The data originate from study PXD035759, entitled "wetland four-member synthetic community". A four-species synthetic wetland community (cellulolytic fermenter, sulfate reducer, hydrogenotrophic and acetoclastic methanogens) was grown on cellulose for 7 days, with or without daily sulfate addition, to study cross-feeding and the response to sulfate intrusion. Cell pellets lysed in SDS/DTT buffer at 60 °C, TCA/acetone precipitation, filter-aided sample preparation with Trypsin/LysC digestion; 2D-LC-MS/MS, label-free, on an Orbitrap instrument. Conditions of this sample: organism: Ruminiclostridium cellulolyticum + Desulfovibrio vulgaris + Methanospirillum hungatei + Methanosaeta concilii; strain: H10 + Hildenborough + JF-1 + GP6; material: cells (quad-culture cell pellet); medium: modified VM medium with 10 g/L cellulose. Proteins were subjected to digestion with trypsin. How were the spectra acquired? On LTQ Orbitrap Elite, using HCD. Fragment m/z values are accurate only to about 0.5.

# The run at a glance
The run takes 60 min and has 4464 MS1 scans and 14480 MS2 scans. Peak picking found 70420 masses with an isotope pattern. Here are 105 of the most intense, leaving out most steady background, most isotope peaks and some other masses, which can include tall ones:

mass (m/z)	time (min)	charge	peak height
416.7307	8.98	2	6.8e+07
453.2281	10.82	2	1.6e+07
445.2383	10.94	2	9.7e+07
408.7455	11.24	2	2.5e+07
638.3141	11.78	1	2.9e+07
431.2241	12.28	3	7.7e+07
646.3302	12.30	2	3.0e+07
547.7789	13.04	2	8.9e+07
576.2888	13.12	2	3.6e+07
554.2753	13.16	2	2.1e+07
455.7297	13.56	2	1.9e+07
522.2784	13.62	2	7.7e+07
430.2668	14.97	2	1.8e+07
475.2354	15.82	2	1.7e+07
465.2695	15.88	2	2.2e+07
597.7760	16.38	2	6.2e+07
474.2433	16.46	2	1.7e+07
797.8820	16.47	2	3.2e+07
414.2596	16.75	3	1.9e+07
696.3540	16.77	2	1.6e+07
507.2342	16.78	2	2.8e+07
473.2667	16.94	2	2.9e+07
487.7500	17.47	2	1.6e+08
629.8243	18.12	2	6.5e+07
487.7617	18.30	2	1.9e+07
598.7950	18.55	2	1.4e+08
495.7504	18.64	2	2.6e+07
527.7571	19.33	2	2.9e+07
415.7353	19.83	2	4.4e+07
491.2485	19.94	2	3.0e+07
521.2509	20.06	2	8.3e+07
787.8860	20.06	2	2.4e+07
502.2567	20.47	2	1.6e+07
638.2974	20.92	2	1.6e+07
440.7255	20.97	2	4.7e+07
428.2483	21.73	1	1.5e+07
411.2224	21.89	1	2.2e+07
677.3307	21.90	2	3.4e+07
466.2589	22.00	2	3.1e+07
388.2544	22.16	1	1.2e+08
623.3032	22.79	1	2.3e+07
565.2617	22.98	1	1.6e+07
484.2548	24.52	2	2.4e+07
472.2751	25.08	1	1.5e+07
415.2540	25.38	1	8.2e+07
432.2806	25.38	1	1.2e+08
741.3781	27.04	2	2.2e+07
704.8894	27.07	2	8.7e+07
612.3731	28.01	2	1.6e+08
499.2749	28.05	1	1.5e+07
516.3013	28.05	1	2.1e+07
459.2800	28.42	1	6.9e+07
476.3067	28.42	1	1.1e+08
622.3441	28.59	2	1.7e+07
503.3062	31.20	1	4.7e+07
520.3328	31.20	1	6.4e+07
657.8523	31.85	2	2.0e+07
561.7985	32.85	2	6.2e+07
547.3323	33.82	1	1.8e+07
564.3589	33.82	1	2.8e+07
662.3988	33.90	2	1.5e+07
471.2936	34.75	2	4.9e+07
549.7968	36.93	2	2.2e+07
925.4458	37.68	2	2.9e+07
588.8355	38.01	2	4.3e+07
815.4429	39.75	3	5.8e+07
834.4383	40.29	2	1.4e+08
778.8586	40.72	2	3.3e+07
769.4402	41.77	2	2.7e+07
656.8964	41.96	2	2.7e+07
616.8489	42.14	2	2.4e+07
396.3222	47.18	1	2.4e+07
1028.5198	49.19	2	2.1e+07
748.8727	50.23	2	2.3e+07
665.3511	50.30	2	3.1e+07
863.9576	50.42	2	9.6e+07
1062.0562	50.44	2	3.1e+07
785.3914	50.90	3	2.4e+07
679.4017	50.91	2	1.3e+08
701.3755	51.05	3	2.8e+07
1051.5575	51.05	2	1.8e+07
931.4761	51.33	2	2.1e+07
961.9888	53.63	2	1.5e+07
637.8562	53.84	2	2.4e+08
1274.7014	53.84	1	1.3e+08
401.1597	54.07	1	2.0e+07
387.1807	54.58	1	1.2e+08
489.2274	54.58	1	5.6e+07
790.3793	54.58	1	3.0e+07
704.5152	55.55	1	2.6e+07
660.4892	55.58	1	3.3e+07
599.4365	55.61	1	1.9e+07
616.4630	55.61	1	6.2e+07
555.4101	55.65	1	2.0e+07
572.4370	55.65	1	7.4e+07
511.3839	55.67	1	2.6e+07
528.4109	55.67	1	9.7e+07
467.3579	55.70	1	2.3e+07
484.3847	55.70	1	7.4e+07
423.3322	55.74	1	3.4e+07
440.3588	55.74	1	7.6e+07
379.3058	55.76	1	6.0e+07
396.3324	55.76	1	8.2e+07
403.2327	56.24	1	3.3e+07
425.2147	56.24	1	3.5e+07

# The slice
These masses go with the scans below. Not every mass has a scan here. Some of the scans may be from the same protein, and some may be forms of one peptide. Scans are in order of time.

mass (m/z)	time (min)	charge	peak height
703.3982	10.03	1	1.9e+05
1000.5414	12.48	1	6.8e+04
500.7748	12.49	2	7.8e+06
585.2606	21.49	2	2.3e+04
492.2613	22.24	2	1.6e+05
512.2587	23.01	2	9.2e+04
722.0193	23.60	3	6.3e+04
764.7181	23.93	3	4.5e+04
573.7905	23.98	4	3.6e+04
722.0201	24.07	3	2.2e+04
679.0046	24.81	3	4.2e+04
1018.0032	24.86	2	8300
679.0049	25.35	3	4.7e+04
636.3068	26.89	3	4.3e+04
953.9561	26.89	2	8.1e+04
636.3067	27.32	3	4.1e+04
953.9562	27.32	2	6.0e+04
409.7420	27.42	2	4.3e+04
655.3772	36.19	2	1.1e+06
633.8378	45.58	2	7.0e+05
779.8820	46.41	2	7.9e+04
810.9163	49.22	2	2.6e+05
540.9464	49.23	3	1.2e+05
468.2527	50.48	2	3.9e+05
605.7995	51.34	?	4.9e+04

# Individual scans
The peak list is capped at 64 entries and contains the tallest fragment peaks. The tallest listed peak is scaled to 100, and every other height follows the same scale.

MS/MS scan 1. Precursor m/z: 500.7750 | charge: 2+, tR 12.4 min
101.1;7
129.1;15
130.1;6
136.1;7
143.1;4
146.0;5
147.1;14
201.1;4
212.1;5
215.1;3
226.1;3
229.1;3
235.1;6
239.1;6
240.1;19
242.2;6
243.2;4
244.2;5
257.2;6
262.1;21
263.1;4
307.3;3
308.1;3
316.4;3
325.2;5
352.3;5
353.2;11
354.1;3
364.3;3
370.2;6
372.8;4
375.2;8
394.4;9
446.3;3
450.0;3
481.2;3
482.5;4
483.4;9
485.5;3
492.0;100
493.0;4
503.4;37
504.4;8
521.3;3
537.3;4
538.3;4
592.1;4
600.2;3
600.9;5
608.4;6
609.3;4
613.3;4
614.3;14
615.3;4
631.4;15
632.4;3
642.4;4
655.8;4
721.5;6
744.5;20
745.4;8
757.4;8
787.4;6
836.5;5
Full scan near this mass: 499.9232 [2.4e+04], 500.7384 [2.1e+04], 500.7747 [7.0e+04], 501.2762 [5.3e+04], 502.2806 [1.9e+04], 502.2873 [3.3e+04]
What it could be:
* QQLQGAIDK, 0.99
Assigned peaks: 492.0 is precursor-H2O²⁺; 503.4 is y5; 262.1 is y2; 744.5 is y7; 240.1 is b2-NH3; 129.1 is y1-H2O; 631.4 is y6; 614.3 is y6-NH3; 147.1 is y1; 353.2 is b3-NH3; 745.4 is y7 iso1; 504.4 is y5 iso1; 375.2 is y3; 101.1 is a1; 608.4 is b6-H2O; 239.1 is b2-H2O; 370.2 is b3; 721.5 is b7-H2O; 257.2 is b2; 352.3 is b3-H2O; 244.2 is y2-H2O; 538.3 is b5-NH3; 613.3 is y6-H2O; 615.3 is y6-NH3 iso1; 537.3 is b5-H2O; 632.4 is y6 iso1; 481.2 is b4-NH3; 354.1 is b3-NH3 iso1; 446.3 is y4; 229.1 is a2

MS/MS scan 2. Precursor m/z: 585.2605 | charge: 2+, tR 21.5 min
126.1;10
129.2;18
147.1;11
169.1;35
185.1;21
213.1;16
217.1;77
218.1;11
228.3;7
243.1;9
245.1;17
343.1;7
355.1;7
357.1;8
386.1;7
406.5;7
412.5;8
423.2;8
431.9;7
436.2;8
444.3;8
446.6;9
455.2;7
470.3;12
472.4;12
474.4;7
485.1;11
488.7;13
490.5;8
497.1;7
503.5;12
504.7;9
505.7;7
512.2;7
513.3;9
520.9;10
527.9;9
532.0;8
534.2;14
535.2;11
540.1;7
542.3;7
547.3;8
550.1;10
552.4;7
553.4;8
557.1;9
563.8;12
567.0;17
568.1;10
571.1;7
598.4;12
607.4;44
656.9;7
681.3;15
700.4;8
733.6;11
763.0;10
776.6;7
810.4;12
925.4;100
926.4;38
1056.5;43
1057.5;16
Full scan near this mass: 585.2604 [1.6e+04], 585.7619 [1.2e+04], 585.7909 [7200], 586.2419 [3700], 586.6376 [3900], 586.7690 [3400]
What it could be:
* IMN[Deamidated]EFNDSAK, 0.99
Assigned peaks: 925.4 is y8; 217.1 is a2; 1056.5 is y9; 926.4 is y8 iso1; 129.2 is y1-H2O; 245.1 is b2; 1057.5 is y9 iso1; 681.3 is y6; 534.2 is y5; 810.4 is y7; 218.1 is y2; 147.1 is y1; 343.1 is b3-NH3

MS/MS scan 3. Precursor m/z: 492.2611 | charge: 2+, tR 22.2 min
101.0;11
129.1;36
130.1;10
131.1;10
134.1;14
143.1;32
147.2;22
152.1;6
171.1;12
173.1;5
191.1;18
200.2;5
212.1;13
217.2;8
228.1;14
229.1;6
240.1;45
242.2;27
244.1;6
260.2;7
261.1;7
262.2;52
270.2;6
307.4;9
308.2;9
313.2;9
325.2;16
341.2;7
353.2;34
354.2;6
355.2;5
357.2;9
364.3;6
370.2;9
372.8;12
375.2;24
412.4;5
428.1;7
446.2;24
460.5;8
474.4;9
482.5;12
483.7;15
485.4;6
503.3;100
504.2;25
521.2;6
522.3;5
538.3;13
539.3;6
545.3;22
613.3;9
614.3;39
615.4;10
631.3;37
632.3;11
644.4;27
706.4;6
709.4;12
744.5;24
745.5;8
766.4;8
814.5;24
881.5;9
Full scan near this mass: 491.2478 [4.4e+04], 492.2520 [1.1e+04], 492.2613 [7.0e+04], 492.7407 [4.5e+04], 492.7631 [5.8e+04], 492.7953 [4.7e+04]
Relative to scan 1, this peptide measures about 17.03 Da lighter. The peaks in common include that scan's y1, y2, y3, y4, y5, y6 and y7. Moved by the same mass: that scan's b2 to 240.1, b3 to 353.2.
What it could be:
* [Gln->pyro-Glu]-QQLQGAIDK, 0.99
Assigned peaks: 503.3 is y5; 262.2 is y2; 240.1 is b2; 614.3 is y6-NH3; 631.3 is y6; 129.1 is y1-H2O; 353.2 is b3; 504.2 is y5 iso1; 375.2 is y3; 744.5 is y7; 446.2 is y4; 147.2 is y1; 325.2 is a3; 538.3 is b5; 212.1 is a2; 372.8 is y7²⁺; 632.3 is y6 iso1; 615.4 is y6-NH3 iso1; 745.5 is y7 iso1; 521.2 is b5-NH3; 485.4 is y5-H2O; 354.2 is b3 iso1; 244.1 is y2-H2O

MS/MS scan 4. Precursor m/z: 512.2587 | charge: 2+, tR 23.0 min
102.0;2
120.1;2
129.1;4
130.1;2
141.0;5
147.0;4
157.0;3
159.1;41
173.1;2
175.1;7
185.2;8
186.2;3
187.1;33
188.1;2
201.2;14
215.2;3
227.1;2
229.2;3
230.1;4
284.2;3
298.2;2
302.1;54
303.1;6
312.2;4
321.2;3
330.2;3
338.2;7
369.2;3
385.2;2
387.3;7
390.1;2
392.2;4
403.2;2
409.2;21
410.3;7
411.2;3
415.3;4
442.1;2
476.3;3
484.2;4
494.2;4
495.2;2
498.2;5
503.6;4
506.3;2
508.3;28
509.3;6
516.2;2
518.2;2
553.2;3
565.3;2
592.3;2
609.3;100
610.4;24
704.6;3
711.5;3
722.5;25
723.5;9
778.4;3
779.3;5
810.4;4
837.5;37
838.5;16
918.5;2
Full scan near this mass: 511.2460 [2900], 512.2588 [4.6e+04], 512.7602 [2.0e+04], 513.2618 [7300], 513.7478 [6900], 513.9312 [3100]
What it could be:
* DADITVAYR, 0.99
Assigned peaks: 609.3 is y5; 302.1 is b3; 159.1 is a2; 837.5 is y7; 187.1 is b2; 508.3 is y4; 722.5 is y6; 610.4 is y5 iso1; 409.2 is y3; 838.5 is y7 iso1; 723.5 is y6 iso1; 175.1 is y1; 338.2 is y2; 410.3 is y3 iso1; 509.3 is y4 iso1; 498.2 is b5-H2O; 415.3 is b4; 392.2 is y3-NH3; 284.2 is b3-H2O; 321.2 is y2-NH3; 516.2 is b5; 592.3 is y5-NH3

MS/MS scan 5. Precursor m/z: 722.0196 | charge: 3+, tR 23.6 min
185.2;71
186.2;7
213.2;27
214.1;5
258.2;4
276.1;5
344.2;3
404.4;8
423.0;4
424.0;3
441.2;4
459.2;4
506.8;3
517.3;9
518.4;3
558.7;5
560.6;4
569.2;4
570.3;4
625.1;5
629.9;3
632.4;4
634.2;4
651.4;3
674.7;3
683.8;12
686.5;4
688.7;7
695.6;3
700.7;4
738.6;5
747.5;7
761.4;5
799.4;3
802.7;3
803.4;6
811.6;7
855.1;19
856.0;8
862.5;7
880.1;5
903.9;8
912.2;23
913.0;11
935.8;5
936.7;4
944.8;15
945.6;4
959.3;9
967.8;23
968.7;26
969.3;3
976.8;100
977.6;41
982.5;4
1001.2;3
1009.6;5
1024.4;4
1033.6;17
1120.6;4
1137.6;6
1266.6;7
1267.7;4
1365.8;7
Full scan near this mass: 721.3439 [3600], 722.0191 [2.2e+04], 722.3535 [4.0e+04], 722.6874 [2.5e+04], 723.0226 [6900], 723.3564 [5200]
What it could be:
* VIENSQQVEQM[Oxidation]TEDLKEK, 0.99
Assigned peaks: 976.8 is y16²⁺; 185.2 is a2; 213.2 is b2; 967.8 is y16-H2O²⁺ or y16-NH3²⁺; 912.2 is y15²⁺; 855.1 is y14²⁺; 944.8 is b16²⁺; 517.3 is y4; 404.4 is y3; 747.5 is y12²⁺; 1266.6 is y10; 1365.8 is y11; 862.5 is y7; 811.6 is y13²⁺; 276.1 is y2; 761.4 is y6; 258.2 is y2-H2O; 632.4 is y5; 1267.7 is y10 iso1; 518.4 is y4 iso1; 799.4 is b7

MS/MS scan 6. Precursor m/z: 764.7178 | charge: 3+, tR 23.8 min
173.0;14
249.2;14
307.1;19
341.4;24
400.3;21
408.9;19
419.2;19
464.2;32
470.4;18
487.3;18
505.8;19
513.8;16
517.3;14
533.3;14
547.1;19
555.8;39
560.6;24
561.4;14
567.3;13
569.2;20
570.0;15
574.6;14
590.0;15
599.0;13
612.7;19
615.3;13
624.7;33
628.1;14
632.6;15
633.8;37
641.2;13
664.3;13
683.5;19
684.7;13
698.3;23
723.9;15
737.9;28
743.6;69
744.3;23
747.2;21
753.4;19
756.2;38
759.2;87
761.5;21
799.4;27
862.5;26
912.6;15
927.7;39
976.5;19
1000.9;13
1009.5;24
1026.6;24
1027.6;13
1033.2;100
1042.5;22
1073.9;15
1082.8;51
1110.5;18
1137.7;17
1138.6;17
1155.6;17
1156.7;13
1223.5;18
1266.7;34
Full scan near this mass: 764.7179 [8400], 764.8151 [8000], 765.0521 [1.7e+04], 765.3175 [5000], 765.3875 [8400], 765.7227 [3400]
Against scan 5, the neutral mass is about 128.09 Da heavier. Shared peaks include that scan's y4, y5, y6, y7, y10 and y16²⁺. Shifted by that mass: that scan's b2 to 341.4 (b3 here), b7 to 927.7 (b8 here).
What it could be:
* KVIENSQQVEQM[Oxidation]TEDLKEK, 0.99
Assigned peaks: 1033.2 is y17²⁺; 1082.8 is y18²⁺; 927.7 is b8; 633.8 is y10²⁺; 1266.7 is y10; 464.2 is b8²⁺; 799.4 is b7; 862.5 is y7; 341.4 is b3; 1026.6 is b9; 1009.5 is y8; 761.5 is y6; 400.3 is b7²⁺; 976.5 is y16²⁺; 683.5 is y11²⁺; 470.4 is b4; 1155.6 is b10; 1137.7 is y9; 513.8 is b9²⁺; 632.6 is y5; 1073.9 is b18²⁺ or y18-H2O²⁺; 517.3 is y4; 567.3 is b5-NH3; 1027.6 is b9 iso1; 1156.7 is b10 iso1

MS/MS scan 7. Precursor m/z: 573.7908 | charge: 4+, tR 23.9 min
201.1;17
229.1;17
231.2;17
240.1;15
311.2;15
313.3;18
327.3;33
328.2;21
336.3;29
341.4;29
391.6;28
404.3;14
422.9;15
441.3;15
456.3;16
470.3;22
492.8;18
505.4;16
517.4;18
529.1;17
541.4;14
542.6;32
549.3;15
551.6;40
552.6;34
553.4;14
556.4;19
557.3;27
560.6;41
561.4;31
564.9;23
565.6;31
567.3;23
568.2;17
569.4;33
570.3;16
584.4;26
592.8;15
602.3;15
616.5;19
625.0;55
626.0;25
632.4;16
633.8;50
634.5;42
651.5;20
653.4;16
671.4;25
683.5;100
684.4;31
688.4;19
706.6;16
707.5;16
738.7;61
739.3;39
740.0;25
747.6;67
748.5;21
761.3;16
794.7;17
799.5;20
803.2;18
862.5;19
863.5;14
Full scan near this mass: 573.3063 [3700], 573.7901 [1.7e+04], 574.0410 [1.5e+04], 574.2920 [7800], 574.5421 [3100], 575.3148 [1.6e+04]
Same neutral mass as scan 6, in a different charge state and at about the same time. Shared peaks include that scan's b4, b7, y4, y5, y6, y7, y10²⁺ and y11²⁺.
What it could be:
* KVIENSQQVEQM[Oxidation]TEDLKEK, 0.99
Assigned peaks: 683.5 is y11²⁺; 747.6 is y12²⁺; 633.8 is y10²⁺; 341.4 is b3; 336.3 is b6²⁺; 584.4 is b5; 671.4 is b6; 567.3 is b5-NH3; 470.3 is b4; 799.5 is b7; 862.5 is y7; 313.3 is a3; 517.4 is y4; 761.3 is y6; 653.4 is b6-H2O; 632.4 is y5; 404.3 is y3

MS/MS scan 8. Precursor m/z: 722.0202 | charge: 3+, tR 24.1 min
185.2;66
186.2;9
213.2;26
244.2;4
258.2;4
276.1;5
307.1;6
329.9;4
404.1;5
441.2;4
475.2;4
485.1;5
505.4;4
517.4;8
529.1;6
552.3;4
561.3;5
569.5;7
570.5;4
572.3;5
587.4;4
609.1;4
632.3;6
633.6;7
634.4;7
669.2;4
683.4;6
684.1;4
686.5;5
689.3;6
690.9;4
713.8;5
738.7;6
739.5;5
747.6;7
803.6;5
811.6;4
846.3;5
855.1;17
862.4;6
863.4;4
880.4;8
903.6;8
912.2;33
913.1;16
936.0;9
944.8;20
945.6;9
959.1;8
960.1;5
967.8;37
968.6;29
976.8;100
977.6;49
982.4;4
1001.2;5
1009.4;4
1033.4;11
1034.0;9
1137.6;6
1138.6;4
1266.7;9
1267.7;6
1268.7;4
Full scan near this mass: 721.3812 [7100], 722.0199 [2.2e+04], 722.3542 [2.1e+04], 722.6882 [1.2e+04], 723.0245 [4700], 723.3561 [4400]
Same precursor as scan 5. The peaks in common include scan 5's y5, y7, y10, y12²⁺, y13²⁺, y14²⁺, y15²⁺ and y16²⁺.
What it could be:
* VIENSQQVEQM[Oxidation]TEDLKEK, 0.99
Assigned peaks: 976.8 is y16²⁺; 185.2 is a2; 967.8 is y16-H2O²⁺; 912.2 is y15²⁺; 213.2 is b2; 944.8 is b16²⁺; 855.1 is y14²⁺; 1033.4 is y17²⁺; 1266.7 is y10; 936.0 is b16-H2O²⁺; 880.4 is b8-H2O; 517.4 is y4; 747.6 is y12²⁺; 862.4 is y7; 1267.7 is y10 iso1; 632.3 is y5; 404.1 is y3; 276.1 is y2; 811.6 is y13²⁺; 863.4 is y7 iso1; 258.2 is y2-H2O

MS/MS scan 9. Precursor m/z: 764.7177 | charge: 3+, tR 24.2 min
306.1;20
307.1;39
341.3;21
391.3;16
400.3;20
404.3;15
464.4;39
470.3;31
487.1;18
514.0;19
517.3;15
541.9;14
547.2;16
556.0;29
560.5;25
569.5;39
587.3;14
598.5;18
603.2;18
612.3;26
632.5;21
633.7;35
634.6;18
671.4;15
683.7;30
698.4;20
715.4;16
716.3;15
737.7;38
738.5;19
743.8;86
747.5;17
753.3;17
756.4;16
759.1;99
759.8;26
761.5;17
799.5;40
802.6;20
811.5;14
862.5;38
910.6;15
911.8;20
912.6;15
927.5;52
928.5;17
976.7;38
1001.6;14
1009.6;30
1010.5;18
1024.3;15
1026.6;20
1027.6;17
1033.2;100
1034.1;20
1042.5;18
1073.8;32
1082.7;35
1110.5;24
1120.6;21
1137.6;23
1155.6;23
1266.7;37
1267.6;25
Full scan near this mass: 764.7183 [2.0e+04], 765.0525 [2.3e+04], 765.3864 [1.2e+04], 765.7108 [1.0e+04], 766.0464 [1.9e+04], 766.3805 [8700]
The same precursor as scan 6 and at about the same time. Shared peaks include that scan's y6, y7, y8, y9, y10, y16²⁺, y17²⁺ and y18²⁺.
What it could be:
* KVIENSQQVEQM[Oxidation]TEDLKEK, 0.99
Assigned peaks: 1033.2 is y17²⁺; 759.1 is precursor-H2O³⁺; 927.5 is b8; 799.5 is b7; 569.5 is y9²⁺; 464.4 is b8²⁺; 862.5 is y7; 976.7 is y16²⁺; 1266.7 is y10; 633.7 is y10²⁺ or b11-H2O²⁺; 1082.7 is y18²⁺; 1073.8 is b18²⁺; 470.3 is b4; 1009.6 is y8; 560.5 is y9-H2O²⁺; 1267.6 is y10 iso1; 1155.6 is b10; 1137.6 is y9; 341.3 is b3; 1120.6 is y9-NH3; 632.5 is y5; 400.3 is b7²⁺; 802.6 is y13-H2O²⁺; 1026.6 is b9; 514.0 is b9²⁺; 1010.5 is y8 iso1; 928.5 is b8 iso1; 747.5 is y12²⁺; 761.5 is y6; 517.3 is y4; 404.3 is y3; 671.4 is b6; 811.5 is y13²⁺

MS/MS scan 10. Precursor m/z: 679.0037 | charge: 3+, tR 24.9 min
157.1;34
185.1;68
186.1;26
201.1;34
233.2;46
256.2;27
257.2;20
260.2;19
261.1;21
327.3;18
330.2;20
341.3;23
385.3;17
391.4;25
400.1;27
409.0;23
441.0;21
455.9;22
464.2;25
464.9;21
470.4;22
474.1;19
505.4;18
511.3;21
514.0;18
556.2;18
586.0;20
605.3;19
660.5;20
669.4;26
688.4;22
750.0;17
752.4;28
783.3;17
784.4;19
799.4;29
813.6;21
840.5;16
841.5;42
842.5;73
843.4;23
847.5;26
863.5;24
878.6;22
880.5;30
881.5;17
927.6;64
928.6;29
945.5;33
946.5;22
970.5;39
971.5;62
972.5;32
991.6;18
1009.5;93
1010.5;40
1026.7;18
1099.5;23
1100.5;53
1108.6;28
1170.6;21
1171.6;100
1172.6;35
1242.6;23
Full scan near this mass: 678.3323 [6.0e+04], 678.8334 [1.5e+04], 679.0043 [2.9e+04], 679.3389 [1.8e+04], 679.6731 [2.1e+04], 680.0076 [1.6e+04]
Compared with scan 9, this peptide measures about 257.14 Da lighter. Shared peaks include that scan's b3, b4, b7, b8, b8²⁺, b9 and b9²⁺. Moved by the same mass: that scan's y4 to 260.2 (y2 here), y7 to 605.3 (y5 here), y8 to 752.4 (y6 here), y9 to 880.5 (y7 here), y10 to 1009.5 (y8 here).
What it could be:
* KVIENSQQVEQM[Oxidation]TEDLK, 0.99
Assigned peaks: 1009.5 is y8; 927.6 is b8; 1010.5 is y8 iso1; 880.5 is y7; 799.4 is b7; 928.6 is b8 iso1; 1108.6 is y9; 752.4 is y6; 464.2 is b8²⁺; 863.5 is y7-NH3; 341.3 is b3; 470.4 is b4; 260.2 is y2; 605.3 is y5; 514.0 is b9²⁺; 1026.7 is b9; 881.5 is y7 iso1; 783.3 is y13²⁺

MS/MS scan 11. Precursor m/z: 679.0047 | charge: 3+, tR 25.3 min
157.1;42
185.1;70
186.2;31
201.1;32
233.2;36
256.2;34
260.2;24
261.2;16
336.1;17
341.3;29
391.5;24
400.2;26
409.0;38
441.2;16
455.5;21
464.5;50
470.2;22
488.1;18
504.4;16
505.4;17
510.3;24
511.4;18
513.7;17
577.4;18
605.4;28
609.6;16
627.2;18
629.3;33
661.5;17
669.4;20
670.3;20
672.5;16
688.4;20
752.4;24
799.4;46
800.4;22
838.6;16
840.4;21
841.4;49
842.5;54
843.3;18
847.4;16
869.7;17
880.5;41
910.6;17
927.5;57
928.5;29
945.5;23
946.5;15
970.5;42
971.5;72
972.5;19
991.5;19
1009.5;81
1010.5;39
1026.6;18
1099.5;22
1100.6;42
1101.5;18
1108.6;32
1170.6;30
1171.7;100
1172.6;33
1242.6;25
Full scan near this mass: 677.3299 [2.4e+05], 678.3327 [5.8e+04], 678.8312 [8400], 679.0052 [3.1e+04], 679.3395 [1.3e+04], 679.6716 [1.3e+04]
The same precursor as scan 10 and at about the same time. Recurring here: scan 10's b9, b9²⁺, y2, y5, y6, y7, y8 and y9.
What it could be:
* KVIENSQQVEQM[Oxidation]TEDLK, 0.99
Assigned peaks: 1009.5 is y8; 927.5 is b8; 464.5 is b8²⁺; 799.4 is b7; 880.5 is y7; 1010.5 is y8 iso1; 1108.6 is y9; 341.3 is b3; 928.5 is b8 iso1; 605.4 is y5; 400.2 is b7²⁺; 260.2 is y2; 752.4 is y6; 800.4 is b7 iso1; 470.2 is b4; 991.5 is y8-H2O; 1026.6 is b9; 513.7 is b9²⁺; 336.1 is b6²⁺; 504.4 is y4

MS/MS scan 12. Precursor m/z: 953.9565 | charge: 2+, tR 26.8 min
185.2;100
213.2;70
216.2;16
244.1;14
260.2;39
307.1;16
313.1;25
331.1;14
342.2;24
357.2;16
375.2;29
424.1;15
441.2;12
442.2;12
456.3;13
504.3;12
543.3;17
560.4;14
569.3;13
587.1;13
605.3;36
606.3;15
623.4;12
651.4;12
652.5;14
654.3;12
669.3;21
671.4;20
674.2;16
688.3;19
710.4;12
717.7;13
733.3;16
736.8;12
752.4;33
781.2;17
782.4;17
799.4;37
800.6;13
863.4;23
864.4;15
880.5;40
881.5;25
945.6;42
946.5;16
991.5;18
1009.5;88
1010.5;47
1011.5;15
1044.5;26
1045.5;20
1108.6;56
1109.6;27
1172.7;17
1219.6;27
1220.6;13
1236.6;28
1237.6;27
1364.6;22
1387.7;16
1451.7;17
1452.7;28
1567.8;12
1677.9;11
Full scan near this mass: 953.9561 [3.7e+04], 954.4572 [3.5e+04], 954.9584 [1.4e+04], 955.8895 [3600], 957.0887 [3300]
Relative to scan 10, this peptide measures about 128.09 Da lighter. Shared peaks include scan 10's y2, y5, y6, y7, y8 and y9. Shifted by that mass: scan 10's b3 to 213.2 (b2 here), b4 to 342.2 (b3 here), b7 to 671.4 (b6 here), b8 to 799.4 (b7 here).
What it could be:
* VIENSQQVEQM[Oxidation]TEDLK, 0.99
Assigned peaks: 185.2 is a2; 1009.5 is y8; 213.2 is b2; 1108.6 is y9; 1010.5 is y8 iso1; 880.5 is y7; 260.2 is y2; 799.4 is b7; 605.3 is y5; 752.4 is y6; 375.2 is y3; 1236.6 is y10; 1219.6 is y10-NH3; 1109.6 is y9 iso1; 1237.6 is y10 iso1; 342.2 is b3; 863.4 is y7-NH3; 1364.6 is y11; 671.4 is b6; 991.5 is y8-H2O; 1451.7 is y12; 543.3 is b5; 782.4 is b7-NH3; 357.2 is y3-H2O; 606.3 is y5 iso1; 864.4 is y7-NH3 iso1; 456.3 is b4; 1220.6 is y10-NH3 iso1; 800.6 is b7 iso1; 654.3 is b6-NH3; 504.3 is y4

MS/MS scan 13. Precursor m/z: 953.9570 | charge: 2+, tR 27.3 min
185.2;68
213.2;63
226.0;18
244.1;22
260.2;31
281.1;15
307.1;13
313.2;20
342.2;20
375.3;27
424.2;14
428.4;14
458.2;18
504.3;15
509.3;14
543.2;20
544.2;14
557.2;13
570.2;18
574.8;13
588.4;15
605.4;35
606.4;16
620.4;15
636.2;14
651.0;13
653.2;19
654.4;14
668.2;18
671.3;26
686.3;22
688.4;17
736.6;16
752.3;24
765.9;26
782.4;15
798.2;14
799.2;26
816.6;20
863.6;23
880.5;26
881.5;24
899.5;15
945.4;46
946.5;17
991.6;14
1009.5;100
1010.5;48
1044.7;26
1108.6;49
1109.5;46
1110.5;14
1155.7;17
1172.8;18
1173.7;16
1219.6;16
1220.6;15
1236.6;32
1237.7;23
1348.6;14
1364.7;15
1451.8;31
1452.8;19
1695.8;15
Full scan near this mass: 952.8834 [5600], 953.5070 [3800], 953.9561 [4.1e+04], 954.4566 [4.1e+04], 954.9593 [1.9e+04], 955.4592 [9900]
The same precursor as scan 12 and at about the same time. The peaks in common include scan 12's y5, y6, y7, y8, y9, y10, y11 and y12.
What it could be:
* VIENSQQVEQM[Oxidation]TEDLK, 0.99
Assigned peaks: 1009.5 is y8; 185.2 is a2; 213.2 is b2; 1108.6 is y9; 1010.5 is y8 iso1; 945.4 is precursor-H2O²⁺; 605.4 is y5; 1236.6 is y10; 260.2 is y2; 1451.8 is y12; 375.3 is y3; 671.3 is b6; 880.5 is y7; 752.3 is y6; 1237.7 is y10 iso1; 342.2 is b3; 543.2 is b5; 1452.8 is y12 iso1; 1155.7 is b10; 606.4 is y5 iso1; 1219.6 is y10-NH3; 1364.7 is y11; 504.3 is y4; 782.4 is b7-NH3; 588.4 is y5-NH3; 1220.6 is y10-NH3 iso1

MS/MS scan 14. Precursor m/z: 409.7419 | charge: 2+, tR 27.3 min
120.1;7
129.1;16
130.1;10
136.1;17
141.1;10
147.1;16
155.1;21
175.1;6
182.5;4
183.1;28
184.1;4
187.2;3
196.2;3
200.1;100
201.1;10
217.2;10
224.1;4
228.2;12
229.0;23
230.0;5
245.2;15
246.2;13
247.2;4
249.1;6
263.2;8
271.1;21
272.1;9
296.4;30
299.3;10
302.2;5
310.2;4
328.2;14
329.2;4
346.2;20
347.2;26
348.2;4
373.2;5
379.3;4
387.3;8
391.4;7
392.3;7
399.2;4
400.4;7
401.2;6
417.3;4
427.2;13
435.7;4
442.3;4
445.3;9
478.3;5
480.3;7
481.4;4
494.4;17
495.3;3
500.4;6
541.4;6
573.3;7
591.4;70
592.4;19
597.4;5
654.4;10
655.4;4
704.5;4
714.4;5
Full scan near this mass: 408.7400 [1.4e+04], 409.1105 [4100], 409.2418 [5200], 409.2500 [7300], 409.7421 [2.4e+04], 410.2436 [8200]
What it could be:
* NLPFTVK, 0.99
Assigned peaks: 200.1 is a2; 591.4 is y5; 296.4 is y5²⁺; 347.2 is y3; 592.4 is y5 iso1; 494.4 is y4; 129.1 is y1-H2O; 147.1 is y1; 246.2 is y2; 228.2 is b2; 654.4 is b6-H2O; 120.1 is immonium F; 704.5 is y6; 495.3 is y4 iso1

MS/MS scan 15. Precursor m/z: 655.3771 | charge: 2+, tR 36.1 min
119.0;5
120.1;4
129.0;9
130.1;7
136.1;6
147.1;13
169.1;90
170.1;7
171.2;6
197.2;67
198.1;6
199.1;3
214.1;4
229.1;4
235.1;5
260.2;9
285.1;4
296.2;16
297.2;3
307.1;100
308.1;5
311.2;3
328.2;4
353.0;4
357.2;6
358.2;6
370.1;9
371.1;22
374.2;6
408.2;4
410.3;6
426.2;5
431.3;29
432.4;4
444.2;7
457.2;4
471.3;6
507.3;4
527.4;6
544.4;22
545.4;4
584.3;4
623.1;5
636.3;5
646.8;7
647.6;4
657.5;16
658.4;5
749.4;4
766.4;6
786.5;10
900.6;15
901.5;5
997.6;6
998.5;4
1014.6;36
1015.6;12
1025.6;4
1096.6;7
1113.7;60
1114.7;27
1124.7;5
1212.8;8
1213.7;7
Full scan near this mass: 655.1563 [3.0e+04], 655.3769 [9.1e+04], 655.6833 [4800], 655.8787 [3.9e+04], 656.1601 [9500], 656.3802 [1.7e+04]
What it could be:
* PVVNNELLGNLK, 0.99
Assigned peaks: 169.1 is a2; 197.2 is b2; 1113.7 is y10; 1014.6 is y9; 431.3 is y4; 1114.7 is y10 iso1; 544.4 is y5; 657.5 is y6; 296.2 is b3; 900.6 is y8; 147.1 is y1; 1015.6 is y9 iso1; 786.5 is y7; 129.0 is y1-H2O; 260.2 is y2; 1212.8 is y11; 1213.7 is y11 iso1; 1096.6 is y10-NH3; 410.3 is b4; 997.6 is y9-NH3; 374.2 is y3; 357.2 is y3-NH3; 527.4 is y5-NH3; 766.4 is b7; 901.5 is y8 iso1; 636.3 is b6-NH3; 658.4 is y6 iso1; 432.4 is y4 iso1; 545.4 is y5 iso1; 507.3 is b5-NH3; 749.4 is b7-NH3; 998.5 is y9-NH3 iso1

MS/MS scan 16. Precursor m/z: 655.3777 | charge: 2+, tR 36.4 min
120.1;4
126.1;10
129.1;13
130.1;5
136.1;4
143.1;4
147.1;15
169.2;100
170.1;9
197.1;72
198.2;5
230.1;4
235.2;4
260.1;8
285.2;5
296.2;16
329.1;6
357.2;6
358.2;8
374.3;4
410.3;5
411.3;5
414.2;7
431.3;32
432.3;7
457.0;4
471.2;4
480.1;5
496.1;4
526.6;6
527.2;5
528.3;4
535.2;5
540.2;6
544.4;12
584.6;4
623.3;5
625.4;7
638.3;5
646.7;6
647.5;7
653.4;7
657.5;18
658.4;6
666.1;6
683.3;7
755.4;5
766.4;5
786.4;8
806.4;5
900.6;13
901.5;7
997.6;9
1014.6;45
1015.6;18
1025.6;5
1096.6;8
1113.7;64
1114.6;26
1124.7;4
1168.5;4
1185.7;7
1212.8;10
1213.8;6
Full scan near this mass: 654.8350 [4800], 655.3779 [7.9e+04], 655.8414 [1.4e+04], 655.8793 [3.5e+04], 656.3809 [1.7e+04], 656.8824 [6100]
The same precursor as scan 15 and at about the same time. The peaks in common include that scan's y4, y5, y6, y7, y8, y9, y10 and y11.
What it could be:
* PVVNNELLGNLK, 0.99
Assigned peaks: 169.2 is a2; 197.1 is b2; 1113.7 is y10; 1014.6 is y9; 431.3 is y4; 1114.6 is y10 iso1; 657.5 is y6; 1015.6 is y9 iso1; 296.2 is b3; 147.1 is y1; 900.6 is y8; 129.1 is y1-H2O; 544.4 is y5; 1212.8 is y11; 997.6 is y9-NH3; 260.1 is y2; 786.4 is y7; 1096.6 is y10-NH3; 432.3 is y4 iso1; 414.2 is y4-NH3; 653.4 is b6; 901.5 is y8 iso1; 625.4 is a6; 658.4 is y6 iso1; 357.2 is y3-NH3; 1213.8 is y11 iso1; 766.4 is b7; 410.3 is b4; 374.3 is y3

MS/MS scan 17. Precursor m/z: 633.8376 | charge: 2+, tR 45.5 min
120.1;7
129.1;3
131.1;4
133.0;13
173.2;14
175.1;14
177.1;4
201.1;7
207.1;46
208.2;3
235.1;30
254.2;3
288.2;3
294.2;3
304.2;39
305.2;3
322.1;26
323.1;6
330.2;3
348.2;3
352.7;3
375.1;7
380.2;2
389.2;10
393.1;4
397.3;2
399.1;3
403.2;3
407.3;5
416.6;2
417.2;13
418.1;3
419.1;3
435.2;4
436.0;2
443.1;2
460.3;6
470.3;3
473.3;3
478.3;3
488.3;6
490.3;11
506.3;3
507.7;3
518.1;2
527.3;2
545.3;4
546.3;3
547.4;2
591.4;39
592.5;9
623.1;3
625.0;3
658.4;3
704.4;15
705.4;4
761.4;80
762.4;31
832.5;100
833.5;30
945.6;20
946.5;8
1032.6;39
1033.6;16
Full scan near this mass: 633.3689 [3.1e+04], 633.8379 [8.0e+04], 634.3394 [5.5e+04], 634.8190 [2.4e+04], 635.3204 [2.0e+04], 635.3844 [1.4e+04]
What it could be:
* SFSIAGITSLDR, 0.99
Assigned peaks: 832.5 is y8; 761.4 is y7; 207.1 is a2; 304.2 is b3-H2O; 1032.6 is y10; 591.4 is y5; 762.4 is y7 iso1; 833.5 is y8 iso1; 235.1 is b2; 322.1 is b3; 945.6 is y9; 1033.6 is y10 iso1; 704.4 is y6; 175.1 is y1; 417.2 is b4-H2O; 490.3 is y4; 592.5 is y5 iso1; 946.5 is y9 iso1; 120.1 is immonium F; 488.3 is b5-H2O; 407.3 is a4; 705.4 is y6 iso1; 545.3 is b6-H2O; 435.2 is b4; 506.3 is b5; 418.1 is b4-H2O iso1; 625.0 is precursor-H2O²⁺; 478.3 is a5; 403.2 is y3; 294.2 is a3; 352.7 is y6²⁺; 658.4 is b7-H2O

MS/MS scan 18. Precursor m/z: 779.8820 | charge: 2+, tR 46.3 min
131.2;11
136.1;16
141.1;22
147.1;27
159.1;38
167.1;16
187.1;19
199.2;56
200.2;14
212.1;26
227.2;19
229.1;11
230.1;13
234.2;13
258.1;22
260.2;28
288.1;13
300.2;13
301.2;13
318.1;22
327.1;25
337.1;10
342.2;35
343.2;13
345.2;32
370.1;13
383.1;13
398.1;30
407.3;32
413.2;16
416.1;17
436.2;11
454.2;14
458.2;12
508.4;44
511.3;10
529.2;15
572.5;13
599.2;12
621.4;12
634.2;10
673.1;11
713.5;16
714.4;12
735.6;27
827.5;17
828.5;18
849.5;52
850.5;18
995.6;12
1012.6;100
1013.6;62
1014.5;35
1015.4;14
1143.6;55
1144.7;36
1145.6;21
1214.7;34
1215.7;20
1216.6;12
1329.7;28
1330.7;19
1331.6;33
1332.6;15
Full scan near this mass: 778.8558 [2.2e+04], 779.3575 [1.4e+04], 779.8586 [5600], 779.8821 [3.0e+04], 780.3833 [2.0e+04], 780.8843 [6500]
What it could be:
* GTADAMYNNLTFLK, 0.99
Assigned peaks: 1012.6 is y8; 1013.6 is y8 iso1; 1143.6 is y9; 849.5 is y7; 508.4 is y4; 159.1 is b2; 1144.7 is y9 iso1; 1214.7 is y10; 407.3 is y3; 345.2 is b4; 398.1 is b5-H2O; 260.2 is y2; 1329.7 is y11; 147.1 is y1; 735.6 is y6; 212.1 is b3-H2O; 327.1 is b4-H2O; 141.1 is b2-H2O; 1215.7 is y10 iso1; 1330.7 is y11 iso1; 850.5 is y7 iso1; 416.1 is b5; 136.1 is immonium Y; 529.2 is b6-H2O; 572.5 is y9²⁺; 230.1 is b3; 995.6 is y8-NH3; 621.4 is y5; 131.2 is a2

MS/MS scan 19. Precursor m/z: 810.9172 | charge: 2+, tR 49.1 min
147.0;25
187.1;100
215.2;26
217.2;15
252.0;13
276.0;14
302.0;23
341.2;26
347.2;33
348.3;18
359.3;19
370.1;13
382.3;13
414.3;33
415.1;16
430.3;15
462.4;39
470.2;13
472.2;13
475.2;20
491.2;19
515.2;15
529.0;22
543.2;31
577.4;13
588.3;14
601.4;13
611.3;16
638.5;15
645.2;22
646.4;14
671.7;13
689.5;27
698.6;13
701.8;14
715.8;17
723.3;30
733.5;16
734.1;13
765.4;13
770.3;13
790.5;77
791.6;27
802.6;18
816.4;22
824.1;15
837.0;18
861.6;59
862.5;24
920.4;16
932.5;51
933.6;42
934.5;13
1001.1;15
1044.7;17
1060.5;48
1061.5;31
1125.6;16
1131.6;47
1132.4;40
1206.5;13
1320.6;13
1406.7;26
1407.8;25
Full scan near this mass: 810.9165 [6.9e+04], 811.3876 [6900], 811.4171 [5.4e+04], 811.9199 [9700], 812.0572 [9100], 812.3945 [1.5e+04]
What it could be:
* TLSGMAQAAGSAIDSLK, 0.99
Assigned peaks: 187.1 is a2; 790.5 is y8; 861.6 is y9; 932.5 is y10; 1060.5 is y11; 1131.6 is y12; 1132.4 is y12 iso1; 462.4 is y4; 347.2 is y3; 543.2 is b6-H2O; 1061.5 is y11 iso1; 689.5 is b7; 791.6 is y8 iso1; 1406.7 is y15; 341.2 is b4-H2O; 215.2 is b2; 1407.8 is y15 iso1; 147.0 is y1; 862.5 is y9 iso1; 302.0 is b3; 359.3 is b4; 733.5 is y7; 472.2 is b5-H2O

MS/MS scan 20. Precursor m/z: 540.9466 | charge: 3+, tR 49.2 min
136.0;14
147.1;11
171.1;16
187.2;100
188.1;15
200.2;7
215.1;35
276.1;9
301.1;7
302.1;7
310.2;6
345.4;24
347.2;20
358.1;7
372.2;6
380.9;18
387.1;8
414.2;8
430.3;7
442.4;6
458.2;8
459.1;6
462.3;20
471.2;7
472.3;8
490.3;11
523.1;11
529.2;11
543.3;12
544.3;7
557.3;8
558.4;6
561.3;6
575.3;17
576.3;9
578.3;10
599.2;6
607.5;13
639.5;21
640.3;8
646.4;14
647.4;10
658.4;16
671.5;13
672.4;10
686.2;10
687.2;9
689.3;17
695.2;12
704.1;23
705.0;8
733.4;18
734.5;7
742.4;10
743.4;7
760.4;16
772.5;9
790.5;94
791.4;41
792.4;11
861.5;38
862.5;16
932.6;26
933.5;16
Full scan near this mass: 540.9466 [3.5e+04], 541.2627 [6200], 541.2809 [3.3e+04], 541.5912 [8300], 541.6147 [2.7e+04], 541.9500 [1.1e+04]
The same neutral mass as scan 19, at another charge and at about the same time. Shared peaks include that scan's b7, y1, y3, y4, y7, y8, y9 and y10.
What it could be:
* TLSGMAQAAGSAIDSLK, 0.99
Assigned peaks: 187.2 is a2; 790.5 is y8; 791.4 is y8 iso1; 861.5 is y9; 215.1 is b2; 932.6 is y10; 704.1 is y15²⁺; 462.3 is y4; 347.2 is y3; 380.9 is b8²⁺; 733.4 is y7; 575.3 is y5; 689.3 is b7; 760.4 is b8 or y16²⁺; 862.5 is y9 iso1; 933.5 is y10 iso1; 646.4 is y6; 543.3 is b6-H2O; 147.1 is y1; 490.3 is b5; 742.4 is b8-H2O; 772.5 is y8-H2O; 472.3 is b5-H2O; 302.1 is b3; 734.5 is y7 iso1; 561.3 is b6

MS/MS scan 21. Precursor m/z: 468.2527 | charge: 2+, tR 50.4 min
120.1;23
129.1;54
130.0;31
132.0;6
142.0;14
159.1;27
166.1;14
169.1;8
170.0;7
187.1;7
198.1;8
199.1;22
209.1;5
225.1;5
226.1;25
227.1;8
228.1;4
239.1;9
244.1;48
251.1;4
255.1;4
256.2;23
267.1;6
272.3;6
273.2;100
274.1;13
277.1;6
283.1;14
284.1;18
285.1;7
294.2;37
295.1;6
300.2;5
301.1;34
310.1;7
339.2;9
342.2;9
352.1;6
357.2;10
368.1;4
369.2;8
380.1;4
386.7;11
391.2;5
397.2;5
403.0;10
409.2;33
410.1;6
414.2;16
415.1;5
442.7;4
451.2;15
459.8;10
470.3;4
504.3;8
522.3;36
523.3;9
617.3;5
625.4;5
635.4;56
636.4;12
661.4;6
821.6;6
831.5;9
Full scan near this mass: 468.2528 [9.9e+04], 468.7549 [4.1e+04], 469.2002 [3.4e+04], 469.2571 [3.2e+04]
What it could be:
* NWLLDKF, 0.98
Assigned peaks: 273.2 is a2; 635.4 is y5; 294.2 is y2; 522.3 is y4; 301.1 is b2; 409.2 is y3; 159.1 is immonium W; 120.1 is immonium F; 284.1 is b2-NH3; 414.2 is b3; 166.1 is y1; 283.1 is b2-H2O; 636.4 is y5 iso1; 523.3 is y4 iso1; 504.3 is y4-H2O; 410.1 is y3 iso1; 277.1 is y2-NH3; 391.2 is y3-H2O; 617.3 is y5-H2O; 397.2 is b3-NH3; 415.1 is b3 iso1

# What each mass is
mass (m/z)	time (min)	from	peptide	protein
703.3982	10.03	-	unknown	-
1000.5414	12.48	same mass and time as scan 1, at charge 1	QQLQGAIDK	Methyl-accepting chemotaxis sensory transducer (B8I6I6)
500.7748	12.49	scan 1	QQLQGAIDK	Methyl-accepting chemotaxis sensory transducer (B8I6I6)
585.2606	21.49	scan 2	IMN[Deamidated]EFNDSAK	Methyl-accepting chemotaxis sensory transducer (B8I6I6)
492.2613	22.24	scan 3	[Gln->pyro-Glu]-QQLQGAIDK	Methyl-accepting chemotaxis sensory transducer (B8I6I6)
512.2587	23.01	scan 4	DADITVAYR	Glucose-1-phosphate adenylyltransferase, GlgD subunit (B8I1Q3)
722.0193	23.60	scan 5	VIENSQQVEQM[Oxidation]TEDLKEK	Methyl-accepting chemotaxis sensory transducer (B8I6I6)
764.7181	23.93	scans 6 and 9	KVIENSQQVEQM[Oxidation]TEDLKEK	Methyl-accepting chemotaxis sensory transducer (B8I6I6)
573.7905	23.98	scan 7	KVIENSQQVEQM[Oxidation]TEDLKEK	Methyl-accepting chemotaxis sensory transducer (B8I6I6)
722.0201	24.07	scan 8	VIENSQQVEQM[Oxidation]TEDLKEK	Methyl-accepting chemotaxis sensory transducer (B8I6I6)
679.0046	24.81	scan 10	KVIENSQQVEQM[Oxidation]TEDLK	Methyl-accepting chemotaxis sensory transducer (B8I6I6)
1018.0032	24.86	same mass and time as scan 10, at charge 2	KVIENSQQVEQM[Oxidation]TEDLK	Methyl-accepting chemotaxis sensory transducer (B8I6I6)
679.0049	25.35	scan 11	KVIENSQQVEQM[Oxidation]TEDLK	Methyl-accepting chemotaxis sensory transducer (B8I6I6)
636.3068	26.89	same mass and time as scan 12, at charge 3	VIENSQQVEQM[Oxidation]TEDLK	Methyl-accepting chemotaxis sensory transducer (B8I6I6)
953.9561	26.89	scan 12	VIENSQQVEQM[Oxidation]TEDLK	Methyl-accepting chemotaxis sensory transducer (B8I6I6)
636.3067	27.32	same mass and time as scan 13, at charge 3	VIENSQQVEQM[Oxidation]TEDLK	Methyl-accepting chemotaxis sensory transducer (B8I6I6)
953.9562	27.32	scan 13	VIENSQQVEQM[Oxidation]TEDLK	Methyl-accepting chemotaxis sensory transducer (B8I6I6)
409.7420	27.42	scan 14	NLPFTVK	Phenylacetate-coenzyme A ligase (B8I1E8)
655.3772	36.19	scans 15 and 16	PVVNNELLGNLK	Glucose-1-phosphate adenylyltransferase, GlgD subunit (B8I1Q3)
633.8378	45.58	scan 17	SFSIAGITSLDR	Phenylacetate-coenzyme A ligase (B8I1E8)
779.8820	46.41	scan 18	GTADAMYNNLTFLK	Glucose-1-phosphate adenylyltransferase, GlgD subunit (B8I1Q3)
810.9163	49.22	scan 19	TLSGMAQAAGSAIDSLK	argR
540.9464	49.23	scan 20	TLSGMAQAAGSAIDSLK	argR
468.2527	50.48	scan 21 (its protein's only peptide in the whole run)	NWLLDKF	Uncharacterized protein (B8I1P5) (rests on one peptide)
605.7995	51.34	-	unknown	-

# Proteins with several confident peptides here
- Scans 1, 2, 3, 5, 6, 7, 8, 9, 10, 11, 12 and 13: 6 peptides of Methyl-accepting chemotaxis sensory transducer (Ccel_0496, B8I6I6). These scans cover residues 116-134, 214-222 and 338-347 of its 414 residues.
- Scans 4, 15, 16 and 18: 3 peptides of Glucose-1-phosphate adenylyltransferase, GlgD subunit (Ccel_3400, B8I1Q3). These scans cover residues 100-113, 144-152 and 260-271 of its 372 residues.
- Scans 14 and 17: 2 peptides of Phenylacetate-coenzyme A ligase (Ccel_1392, B8I1E8). These scans cover residues 45-51 and 103-114 of its 413 residues.